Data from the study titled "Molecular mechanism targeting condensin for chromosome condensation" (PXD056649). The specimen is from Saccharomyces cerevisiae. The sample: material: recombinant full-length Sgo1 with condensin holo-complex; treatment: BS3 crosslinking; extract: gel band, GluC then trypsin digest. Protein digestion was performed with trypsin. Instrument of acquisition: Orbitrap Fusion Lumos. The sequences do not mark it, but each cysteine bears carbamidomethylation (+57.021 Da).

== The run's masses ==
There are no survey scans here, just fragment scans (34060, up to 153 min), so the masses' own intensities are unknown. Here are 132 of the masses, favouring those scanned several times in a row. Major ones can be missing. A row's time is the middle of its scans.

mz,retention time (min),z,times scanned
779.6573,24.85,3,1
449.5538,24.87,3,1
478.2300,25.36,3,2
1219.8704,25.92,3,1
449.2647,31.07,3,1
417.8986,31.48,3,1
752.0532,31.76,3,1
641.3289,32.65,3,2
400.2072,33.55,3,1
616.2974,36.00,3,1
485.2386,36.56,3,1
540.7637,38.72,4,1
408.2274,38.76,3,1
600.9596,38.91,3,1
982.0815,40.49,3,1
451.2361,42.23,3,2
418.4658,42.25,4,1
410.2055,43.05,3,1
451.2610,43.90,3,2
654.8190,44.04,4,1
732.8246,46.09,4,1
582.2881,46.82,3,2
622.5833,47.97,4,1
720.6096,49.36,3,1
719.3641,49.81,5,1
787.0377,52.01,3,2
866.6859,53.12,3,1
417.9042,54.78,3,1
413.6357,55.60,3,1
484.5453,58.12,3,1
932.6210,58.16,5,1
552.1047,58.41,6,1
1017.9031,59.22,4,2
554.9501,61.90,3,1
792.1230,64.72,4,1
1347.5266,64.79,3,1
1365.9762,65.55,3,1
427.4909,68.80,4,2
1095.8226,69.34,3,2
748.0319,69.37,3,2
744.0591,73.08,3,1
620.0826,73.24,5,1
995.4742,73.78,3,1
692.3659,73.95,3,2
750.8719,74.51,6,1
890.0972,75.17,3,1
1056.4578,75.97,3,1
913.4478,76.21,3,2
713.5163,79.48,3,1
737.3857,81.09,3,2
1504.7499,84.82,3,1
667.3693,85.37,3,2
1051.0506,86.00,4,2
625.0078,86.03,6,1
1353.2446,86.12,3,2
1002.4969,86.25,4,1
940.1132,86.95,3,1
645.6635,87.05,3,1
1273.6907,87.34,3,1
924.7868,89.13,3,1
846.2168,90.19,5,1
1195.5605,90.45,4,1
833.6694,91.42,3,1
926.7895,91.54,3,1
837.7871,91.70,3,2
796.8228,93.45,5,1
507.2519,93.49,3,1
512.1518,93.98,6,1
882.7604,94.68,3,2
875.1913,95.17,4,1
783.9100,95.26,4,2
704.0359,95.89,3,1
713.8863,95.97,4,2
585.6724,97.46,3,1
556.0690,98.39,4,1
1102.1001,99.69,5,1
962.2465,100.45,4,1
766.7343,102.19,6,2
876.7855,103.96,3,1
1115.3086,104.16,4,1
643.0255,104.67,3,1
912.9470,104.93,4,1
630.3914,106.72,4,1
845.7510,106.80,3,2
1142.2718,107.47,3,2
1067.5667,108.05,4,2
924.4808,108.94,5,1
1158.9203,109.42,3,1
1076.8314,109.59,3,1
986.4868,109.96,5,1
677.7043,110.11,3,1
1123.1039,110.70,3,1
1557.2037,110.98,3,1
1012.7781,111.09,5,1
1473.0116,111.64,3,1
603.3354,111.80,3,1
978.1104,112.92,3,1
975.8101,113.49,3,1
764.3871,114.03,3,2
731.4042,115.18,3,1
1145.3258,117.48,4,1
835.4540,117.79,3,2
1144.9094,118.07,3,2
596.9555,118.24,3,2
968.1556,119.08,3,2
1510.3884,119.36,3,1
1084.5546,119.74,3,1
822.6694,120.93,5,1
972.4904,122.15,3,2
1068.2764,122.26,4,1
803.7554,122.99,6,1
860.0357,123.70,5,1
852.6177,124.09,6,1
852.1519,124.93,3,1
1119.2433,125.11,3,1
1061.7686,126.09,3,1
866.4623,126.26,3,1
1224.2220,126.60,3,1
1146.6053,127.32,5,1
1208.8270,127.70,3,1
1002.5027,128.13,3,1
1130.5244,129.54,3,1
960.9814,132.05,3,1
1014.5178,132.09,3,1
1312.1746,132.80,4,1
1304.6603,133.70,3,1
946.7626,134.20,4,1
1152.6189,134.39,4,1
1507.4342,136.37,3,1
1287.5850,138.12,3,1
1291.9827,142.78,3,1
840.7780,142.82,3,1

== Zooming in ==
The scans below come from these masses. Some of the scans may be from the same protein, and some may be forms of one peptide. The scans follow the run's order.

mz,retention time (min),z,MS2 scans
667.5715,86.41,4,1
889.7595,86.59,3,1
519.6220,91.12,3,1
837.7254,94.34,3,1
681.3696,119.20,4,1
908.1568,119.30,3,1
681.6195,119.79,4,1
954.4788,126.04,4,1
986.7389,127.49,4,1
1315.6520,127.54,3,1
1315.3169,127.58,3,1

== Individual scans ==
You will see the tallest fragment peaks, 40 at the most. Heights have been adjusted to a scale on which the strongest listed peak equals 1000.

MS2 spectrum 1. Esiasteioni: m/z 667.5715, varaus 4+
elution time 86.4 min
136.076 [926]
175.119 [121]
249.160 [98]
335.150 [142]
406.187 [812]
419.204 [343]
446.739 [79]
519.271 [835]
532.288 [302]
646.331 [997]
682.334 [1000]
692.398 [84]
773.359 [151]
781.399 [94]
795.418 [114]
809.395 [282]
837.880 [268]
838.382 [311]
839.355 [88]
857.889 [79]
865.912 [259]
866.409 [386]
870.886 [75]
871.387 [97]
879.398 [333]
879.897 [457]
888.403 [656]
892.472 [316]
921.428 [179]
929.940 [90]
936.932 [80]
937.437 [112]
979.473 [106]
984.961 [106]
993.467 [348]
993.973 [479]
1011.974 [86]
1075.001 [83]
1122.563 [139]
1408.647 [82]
Fragment annotation: 175.12 y1 +R, 335.15 y2 +C, 406.19 y3 +A, 519.27 y4 +L, 682.33 y5 +Y, 795.42 y6 +L, 892.47 y7 +P, 446.74 y7^2, 1122.56 y9 +ET, 865.91 y14^2, 929.94 y15^2 +Q, 419.20 b3 +RFD, 532.29 b4 +I, 646.33 b5 +N, 809.40 b6 +Y, 1408.65 b11, 773.36 b12^2 +H, 837.88 b13^2 +E, 888.40 b14^2 +T, 936.93 b15^2 +P, 993.47 b16^2 +L, 1075.00 b17^2 +Y, 921.43 y15-17^2, 879.40 b14-18^2, 879.90 b14-17^2, 984.96 b16-17^2, 781.40 a6, 136.08 Imm-Y, 838.38 b13^2 iso1, 866.41 y14^2 iso1, 937.44 b15^2 iso1, 993.97 b16^2 iso1
Ranked matches:
1. RFDINYQDNELHETPLYLACR: 99%
From: Glycerophosphocholine phosphodiesterase GDE1 (GDE1, Q02979)

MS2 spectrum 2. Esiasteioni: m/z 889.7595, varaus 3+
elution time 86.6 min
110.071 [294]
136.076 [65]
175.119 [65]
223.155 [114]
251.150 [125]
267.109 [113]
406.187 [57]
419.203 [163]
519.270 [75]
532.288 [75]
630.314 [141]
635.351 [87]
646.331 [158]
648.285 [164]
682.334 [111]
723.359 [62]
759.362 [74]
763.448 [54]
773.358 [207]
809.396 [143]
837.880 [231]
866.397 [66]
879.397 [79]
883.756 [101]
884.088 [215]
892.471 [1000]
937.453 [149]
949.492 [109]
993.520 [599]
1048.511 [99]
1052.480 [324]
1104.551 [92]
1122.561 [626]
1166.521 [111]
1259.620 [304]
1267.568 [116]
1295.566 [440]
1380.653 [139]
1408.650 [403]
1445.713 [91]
The same neutral mass as scan 1, in a different charge state and at about the same time. Shared peaks include that scan's b12^2, b13^2, y1, y3, y4, y5, y7 and y9.
Fragment annotation: 175.12 y1 +R, 406.19 y3 +AC, 519.27 y4 +L, 682.33 y5 +Y, 892.47 y7 +PL, 993.52 y8 +T, 1122.56 y9 +E, 1259.62 y10 +H, 630.31 y10^2, 419.20 b3 +RFD, 532.29 b4 +I, 646.33 b5 +N, 809.40 b6 +Y, 937.45 b7 +Q, 1052.48 b8 +D, 1166.52 b9 +N, 1295.57 b10 +E, 648.29 b10^2, 1408.65 b11 +L, 773.36 b12^2 +H, 837.88 b13^2 +E, 1104.55 y9-18, 879.40 b14-18^2, 1267.57 a10, 1380.65 a11, 883.76 p-18^3, 884.09 p-17^3, 223.16 int. LH-28, 251.15 int. LH, 267.11 int. HE, 110.07 Imm-H, 136.08 Imm-Y
Ranked matches:
1. RFDINYQDNELHETPLYLACR: 99%
From: Glycerophosphocholine phosphodiesterase GDE1 (GDE1, Q02979)

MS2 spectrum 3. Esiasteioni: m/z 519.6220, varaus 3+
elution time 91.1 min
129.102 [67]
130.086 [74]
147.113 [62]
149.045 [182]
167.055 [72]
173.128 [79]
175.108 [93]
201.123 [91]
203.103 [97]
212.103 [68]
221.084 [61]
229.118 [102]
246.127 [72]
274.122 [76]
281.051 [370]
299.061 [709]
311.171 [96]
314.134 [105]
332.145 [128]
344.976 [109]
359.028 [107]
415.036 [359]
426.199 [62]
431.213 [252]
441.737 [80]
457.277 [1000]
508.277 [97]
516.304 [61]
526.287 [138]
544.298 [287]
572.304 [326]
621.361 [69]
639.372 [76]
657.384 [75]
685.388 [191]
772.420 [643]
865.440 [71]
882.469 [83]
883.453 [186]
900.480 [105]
Fragment annotation: 147.11 y1 +K, 457.28 y4 +PNV, 572.30 y5 +D, 685.39 y6 +L, 772.42 y7 +S, 900.48 y8 +Q, 203.10 b2 +TT, 332.15 b3 +E, 431.21 b4 +V, 544.30 b5 +L, 657.38 b6 +L, 129.10 y1-18, 130.09 y1-17, 882.47 y8-18, 883.45 y8-17, 441.74 y8-18^2, 314.13 b3-18, 526.29 b5-18, 639.37 b6-18, 175.11 a2, 516.30 a5, 173.13 int. SL-28, 201.12 int. SL, 212.10 int. PN, 229.12 int. EV, 311.17 int. PNV, 426.20 int. DPNV
Ranked matches:
1. TTEVLLQSLDPNVK: 99%
From: Glycerophosphocholine phosphodiesterase GDE1 (GDE1, Q02979)

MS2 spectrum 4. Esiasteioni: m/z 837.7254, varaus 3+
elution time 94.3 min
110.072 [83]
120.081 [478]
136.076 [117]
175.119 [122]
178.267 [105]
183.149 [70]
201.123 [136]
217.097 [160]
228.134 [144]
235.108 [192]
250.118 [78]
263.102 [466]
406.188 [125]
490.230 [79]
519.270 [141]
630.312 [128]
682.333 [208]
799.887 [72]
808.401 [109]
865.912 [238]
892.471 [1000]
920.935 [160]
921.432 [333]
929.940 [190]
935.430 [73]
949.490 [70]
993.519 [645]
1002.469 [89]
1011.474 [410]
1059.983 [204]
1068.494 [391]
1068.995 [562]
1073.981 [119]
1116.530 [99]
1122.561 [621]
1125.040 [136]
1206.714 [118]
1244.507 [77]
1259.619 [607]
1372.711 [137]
Against scan 2, the neutral mass is about 156.10 Da lighter. Shared peaks include that scan's y3, y4, y5, y7, y8, y9, y10 and y10^2. Shifted by that mass: that scan's b3 to 263.10 (b2 here), b5 to 490.23 (b4 here).
Fragment annotation: 175.12 y1 +R, 406.19 y3 +AC, 519.27 y4 +L, 682.33 y5 +Y, 892.47 y7 +PL, 993.52 y8 +T, 1122.56 y9 +E, 1259.62 y10 +H, 630.31 y10^2, 1372.71 y11 +L, 808.40 y13^2 +NE, 865.91 y14^2 +D, 929.94 y15^2 +Q, 1011.47 y16^2 +Y, 1068.49 y17^2 +N, 1125.04 y18^2 +I, 263.10 b2 +FD, 490.23 b4 +IN, 799.89 y13-17^2, 920.94 y15-18^2, 921.43 y15-17^2, 1002.47 y16-18^2, 1059.98 y17-17^2, 1116.53 y18-17^2, 235.11 a2, 228.13 int. IN, 110.07 Imm-H, 120.08 Imm-F, 136.08 Imm-Y, 1069.00 y17^2 iso1
Ranked matches:
1. FDINYQDNELHETPLYLACR: 99%
From: Glycerophosphocholine phosphodiesterase GDE1 (GDE1, Q02979)

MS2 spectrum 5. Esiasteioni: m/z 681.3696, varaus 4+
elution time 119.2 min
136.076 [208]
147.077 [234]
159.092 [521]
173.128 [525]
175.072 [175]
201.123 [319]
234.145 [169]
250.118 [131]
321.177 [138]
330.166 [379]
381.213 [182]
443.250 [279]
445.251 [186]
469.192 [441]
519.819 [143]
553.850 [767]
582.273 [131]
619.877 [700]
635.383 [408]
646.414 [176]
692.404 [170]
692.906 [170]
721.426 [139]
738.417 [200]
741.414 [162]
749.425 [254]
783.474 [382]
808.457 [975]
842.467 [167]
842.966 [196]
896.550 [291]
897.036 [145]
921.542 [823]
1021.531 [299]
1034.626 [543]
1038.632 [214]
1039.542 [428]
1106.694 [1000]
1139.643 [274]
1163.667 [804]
Fragment annotation: 234.15 y2 +SK, 321.18 y3 +S, 646.41 y6 +VLL, 783.47 y7 +H, 896.55 y8 +L, 1106.69 y10 +PL, 553.85 y10^2, 635.38 y11^2 +Y, 692.40 y12^2 +N, 749.43 y13^2 +N, 842.47 y14^2 +W, 175.07 b2 +SS, 738.42 b7, 1039.54 b10 +ATE, 1021.53 b10-18, 147.08 a2, 173.13 int. SL-28, 201.12 int. SL, 136.08 Imm-Y, 159.09 Imm-W, 692.91 y12^2 iso1, 842.97 y14^2 iso1
Ranked matches:
1. SSSLLHLATEWNNYPLLHVLLSSK: 99%
From: Glycerophosphocholine phosphodiesterase GDE1 (GDE1, Q02979)

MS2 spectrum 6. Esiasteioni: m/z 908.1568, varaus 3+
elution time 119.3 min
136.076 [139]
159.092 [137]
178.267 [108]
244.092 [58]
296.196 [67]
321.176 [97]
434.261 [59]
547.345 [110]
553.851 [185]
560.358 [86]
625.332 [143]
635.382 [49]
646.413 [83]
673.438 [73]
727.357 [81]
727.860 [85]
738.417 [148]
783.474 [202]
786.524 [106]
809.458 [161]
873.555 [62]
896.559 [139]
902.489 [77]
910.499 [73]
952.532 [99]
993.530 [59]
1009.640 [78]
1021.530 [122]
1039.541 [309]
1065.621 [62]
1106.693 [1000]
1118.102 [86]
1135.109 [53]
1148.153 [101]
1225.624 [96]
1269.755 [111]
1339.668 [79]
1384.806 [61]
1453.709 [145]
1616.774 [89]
The same neutral mass as scan 5, in a different charge state and at about the same time. Shared peaks include that scan's b10, y3, y6, y7, y8, y10, y10^2 and y11^2.
Fragment annotation: 321.18 y3 +SSK, 434.26 y4 +L, 547.35 y5 +L, 646.41 y6 +V, 783.47 y7 +H, 896.56 y8 +L, 1009.64 y9 +L, 1106.69 y10 +P, 553.85 y10^2, 1269.76 y11 +Y, 635.38 y11^2, 1118.10 y19^2, 625.33 b6, 738.42 b7 +L, 809.46 b8 +A, 910.50 b9 +T, 1039.54 b10 +E, 1225.62 b11 +W, 1339.67 b12 +N, 1453.71 b13 +N, 727.36 b13^2, 1616.77 b14 +Y, 244.09 b3-18, 1021.53 b10-18, 902.49 p-17^3, 560.36 int. PLLHV, 673.44 int. PLLHVL, 136.08 Imm-Y, 159.09 Imm-W, 727.86 b13^2 iso1
Ranked matches:
1. SSSLLHLATEWNNYPLLHVLLSSK: 99%
From: Glycerophosphocholine phosphodiesterase GDE1 (GDE1, Q02979)

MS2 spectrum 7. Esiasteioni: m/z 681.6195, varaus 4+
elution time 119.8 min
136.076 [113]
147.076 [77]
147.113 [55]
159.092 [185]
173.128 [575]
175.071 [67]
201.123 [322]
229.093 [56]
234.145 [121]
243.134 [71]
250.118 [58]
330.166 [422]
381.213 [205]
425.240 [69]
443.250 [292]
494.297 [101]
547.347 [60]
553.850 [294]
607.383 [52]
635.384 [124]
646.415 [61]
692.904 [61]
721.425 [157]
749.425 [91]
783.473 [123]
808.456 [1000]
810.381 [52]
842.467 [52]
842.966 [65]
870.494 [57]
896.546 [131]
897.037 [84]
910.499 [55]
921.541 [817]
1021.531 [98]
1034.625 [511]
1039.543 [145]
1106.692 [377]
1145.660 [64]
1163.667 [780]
Fragment annotation: 147.11 y1 +K, 234.15 y2 +S, 547.35 y5 +LLS, 646.42 y6 +V, 783.47 y7 +H, 1106.69 y10 +PLL, 553.85 y10^2, 635.38 y11^2 +Y, 749.43 y13^2 +NN, 842.47 y14^2 +W, 175.07 b2 +SS, 910.50 b9, 1039.54 b10 +E, 1021.53 b10-18, 147.08 a2, 136.08 Imm-Y, 159.09 Imm-W, 842.97 y14^2 iso1
Ranked matches:
1. SSSLLHLATEWNNYPLLHVLLSSK at M+1: 99%
From: Glycerophosphocholine phosphodiesterase GDE1 (GDE1, Q02979)

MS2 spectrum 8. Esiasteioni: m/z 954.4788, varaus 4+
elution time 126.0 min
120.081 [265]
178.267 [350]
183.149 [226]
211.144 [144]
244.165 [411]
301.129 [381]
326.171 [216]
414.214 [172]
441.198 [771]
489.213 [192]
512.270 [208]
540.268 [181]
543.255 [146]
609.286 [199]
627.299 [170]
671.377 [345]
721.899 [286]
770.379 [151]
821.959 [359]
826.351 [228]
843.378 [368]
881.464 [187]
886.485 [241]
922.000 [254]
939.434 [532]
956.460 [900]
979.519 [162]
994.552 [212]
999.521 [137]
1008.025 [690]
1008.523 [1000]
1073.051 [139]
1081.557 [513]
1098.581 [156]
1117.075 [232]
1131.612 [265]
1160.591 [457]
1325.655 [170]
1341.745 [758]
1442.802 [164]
Fragment annotation: 244.17 y2 +PK, 881.46 y8, 994.55 y9 +L, 1131.61 y10 +H, 1341.75 y12 +PL, 671.38 y12^2, 1442.80 y13 +T, 721.90 y13^2, 821.96 y15^2 +SL, 886.49 y16^2 +E, 922.00 y17^2 +A, 979.52 y18^2 +D, 1008.03 y19^2 +G, 1081.56 y20^2 +F, 1117.08 y21^2 +A, 1160.59 y22^2 +S, 301.13 b2 +WN, 414.21 b3 +I, 843.38 b6 +WNE, 956.46 b7 +I, 1073.05 y20-17^2, 826.35 b6-17, 939.43 b7-17, 183.15 int. IP-28, 211.14 int. IP, 326.17 int. PID, 441.20 int. PIDD, 540.27 int. PIDDV, 543.26 int. IWNE, 627.30 int. PIDDVS, 120.08 Imm-F, 1008.52 y19^2 iso1
Ranked matches:
1. WNIWNEIPIDDVSAFGDAESLTPLHLCVLGAHPK: 99%
From: Glycerophosphocholine phosphodiesterase GDE1 (GDE1, Q02979)

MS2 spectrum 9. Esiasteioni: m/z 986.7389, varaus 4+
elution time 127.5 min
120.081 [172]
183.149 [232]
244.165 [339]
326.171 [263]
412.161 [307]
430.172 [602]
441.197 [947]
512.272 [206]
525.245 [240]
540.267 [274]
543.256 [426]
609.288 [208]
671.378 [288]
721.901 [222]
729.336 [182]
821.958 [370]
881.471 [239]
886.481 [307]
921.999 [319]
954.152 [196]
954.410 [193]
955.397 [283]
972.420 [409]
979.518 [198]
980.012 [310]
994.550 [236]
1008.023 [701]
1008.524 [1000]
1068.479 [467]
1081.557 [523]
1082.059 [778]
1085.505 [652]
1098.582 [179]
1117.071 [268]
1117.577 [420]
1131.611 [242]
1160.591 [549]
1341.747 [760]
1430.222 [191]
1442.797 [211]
Relative to scan 8, this peptide measures about 129.04 Da heavier. Shared peaks include that scan's y15^2, y16^2, y17^2, y18^2, y19^2, y20^2, y21^2 and y22^2. Shifted by that mass: that scan's b2 to 430.17 (b3 here), b3 to 543.26 (b4 here), b6 to 972.42 (b7 here), b7 to 1085.51 (b8 here).
Fragment annotation: 244.17 y2 +PK, 881.47 y8, 994.55 y9 +L, 1131.61 y10 +H, 1341.75 y12 +PL, 671.38 y12^2, 1442.80 y13 +T, 721.90 y13^2, 821.96 y15^2 +SL, 886.48 y16^2 +E, 922.00 y17^2 +A, 979.52 y18^2 +D, 1008.02 y19^2 +G, 1081.56 y20^2 +F, 1117.07 y21^2 +A, 1160.59 y22^2 +S, 1430.22 y27^2, 430.17 b3 +EWN, 543.26 b4 +I, 729.34 b5 +W, 972.42 b7 +NE, 1085.51 b8 +I, 412.16 b3-18, 525.25 b4-18, 954.41 b7-18, 955.40 b7-17, 1068.48 b8-17, 326.17 int. PID, 441.20 int. PIDD, 540.27 int. PIDDV, 120.08 Imm-F, 980.01 y18^2 iso1, 1008.52 y19^2 iso1, 1082.06 y20^2 iso1, 1117.58 y21^2 iso1
Ranked matches:
1. EWNIWNEIPIDDVSAFGDAESLTPLHLCVLGAHPK: 99%
From: Glycerophosphocholine phosphodiesterase GDE1 (GDE1, Q02979)

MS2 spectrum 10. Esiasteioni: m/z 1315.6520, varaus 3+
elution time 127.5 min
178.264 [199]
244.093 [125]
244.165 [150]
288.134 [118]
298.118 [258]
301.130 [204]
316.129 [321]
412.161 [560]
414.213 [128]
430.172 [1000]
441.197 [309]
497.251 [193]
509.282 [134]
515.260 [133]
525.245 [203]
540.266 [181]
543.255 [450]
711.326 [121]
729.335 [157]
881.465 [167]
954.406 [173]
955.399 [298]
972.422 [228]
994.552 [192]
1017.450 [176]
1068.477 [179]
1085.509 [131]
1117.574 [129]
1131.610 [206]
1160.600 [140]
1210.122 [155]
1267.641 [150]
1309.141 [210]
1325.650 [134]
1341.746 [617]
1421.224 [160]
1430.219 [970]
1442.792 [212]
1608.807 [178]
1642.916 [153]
Fragment annotation: 244.17 y2 +PK, 509.28 y5 +GAH, 881.47 y8 +CVL, 994.55 y9 +L, 1131.61 y10 +H, 1341.75 y12 +PL, 1442.79 y13 +T, 1642.92 y15 +SL, 1160.60 y22^2, 1210.12 y23^2 +V, 1267.64 y24^2 +D, 1430.22 y27^2 +PID, 316.13 b2 +EW, 430.17 b3 +N, 543.26 b4 +I, 729.34 b5 +W, 972.42 b7 +NE, 1085.51 b8 +I, 1421.22 y27-18^2, 298.12 b2-18, 412.16 b3-18, 525.25 b4-18, 711.33 b5-18, 954.41 b7-18, 955.40 b7-17, 1068.48 b8-17, 288.13 a2, 515.26 a4, 244.09 int. NE, 301.13 int. WN, 414.21 int. WNI, 441.20 int. PIDD, 540.27 int. PIDDV
Ranked matches:
1. EWNIWNEIPIDDVSAFGDAESLTPLHLCVLGAHPK at M+1: 99%
From: Glycerophosphocholine phosphodiesterase GDE1 (GDE1, Q02979)

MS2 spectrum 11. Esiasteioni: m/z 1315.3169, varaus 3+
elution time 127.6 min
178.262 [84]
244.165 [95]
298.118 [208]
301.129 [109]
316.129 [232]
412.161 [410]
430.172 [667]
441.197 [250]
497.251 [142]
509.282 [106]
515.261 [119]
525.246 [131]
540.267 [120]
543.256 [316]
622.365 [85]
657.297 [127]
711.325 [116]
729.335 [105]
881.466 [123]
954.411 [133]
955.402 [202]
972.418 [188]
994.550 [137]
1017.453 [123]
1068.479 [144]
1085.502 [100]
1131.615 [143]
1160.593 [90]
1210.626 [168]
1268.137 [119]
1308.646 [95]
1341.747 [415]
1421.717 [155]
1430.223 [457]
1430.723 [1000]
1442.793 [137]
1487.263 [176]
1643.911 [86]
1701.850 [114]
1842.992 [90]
Same neutral mass as scan 9, in a different charge state and at about the same time. Shared peaks include that scan's y2, y8, y9, y10, y12, y13, y22^2 and y27^2.
Fragment annotation: 244.17 y2 +PK, 509.28 y5 +GAH, 622.37 y6 +L, 881.47 y8 +CV, 994.55 y9 +L, 1131.62 y10 +H, 1341.75 y12 +PL, 1442.79 y13 +T, 1842.99 y17, 1160.59 y22^2, 1430.22 y27^2, 316.13 b2 +EW, 430.17 b3 +N, 543.26 b4 +I, 729.34 b5 +W, 972.42 b7 +NE, 1085.50 b8 +I, 1421.72 y27-17^2, 298.12 b2-18, 412.16 b3-18, 525.25 b4-18, 711.33 b5-18, 954.41 b7-18, 955.40 b7-17, 1068.48 b8-17, 515.26 a4, 301.13 int. WN, 441.20 int. PIDD, 540.27 int. PIDDV, 1430.72 y27^2 iso1
Ranked matches:
1. EWNIWNEIPIDDVSAFGDAESLTPLHLCVLGAHPK: 90%
From: Glycerophosphocholine phosphodiesterase GDE1 (GDE1, Q02979)

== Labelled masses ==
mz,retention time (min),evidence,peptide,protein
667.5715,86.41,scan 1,RFDINYQDNELHETPLYLACR,GDE1
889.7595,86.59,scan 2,RFDINYQDNELHETPLYLACR,GDE1
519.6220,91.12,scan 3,TTEVLLQSLDPNVK,GDE1
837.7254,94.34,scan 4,FDINYQDNELHETPLYLACR,GDE1
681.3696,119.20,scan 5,SSSLLHLATEWNNYPLLHVLLSSK,GDE1
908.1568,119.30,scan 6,SSSLLHLATEWNNYPLLHVLLSSK,GDE1
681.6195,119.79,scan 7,SSSLLHLATEWNNYPLLHVLLSSK at M+1,GDE1
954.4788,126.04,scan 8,WNIWNEIPIDDVSAFGDAESLTPLHLCVLGAHPK,GDE1
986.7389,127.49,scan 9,EWNIWNEIPIDDVSAFGDAESLTPLHLCVLGAHPK,GDE1
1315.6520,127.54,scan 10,EWNIWNEIPIDDVSAFGDAESLTPLHLCVLGAHPK at M+1,GDE1
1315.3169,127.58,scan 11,EWNIWNEIPIDDVSAFGDAESLTPLHLCVLGAHPK,GDE1

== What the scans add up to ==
- Scans 1, 2, 3, 4, 5, 6, 7, 8, 9, 10 and 11: 6 peptides of Glycerophosphocholine phosphodiesterase GDE1 (GDE1, Q02979). These scans cover residues 453-501 and 504-548 of its 1223 residues.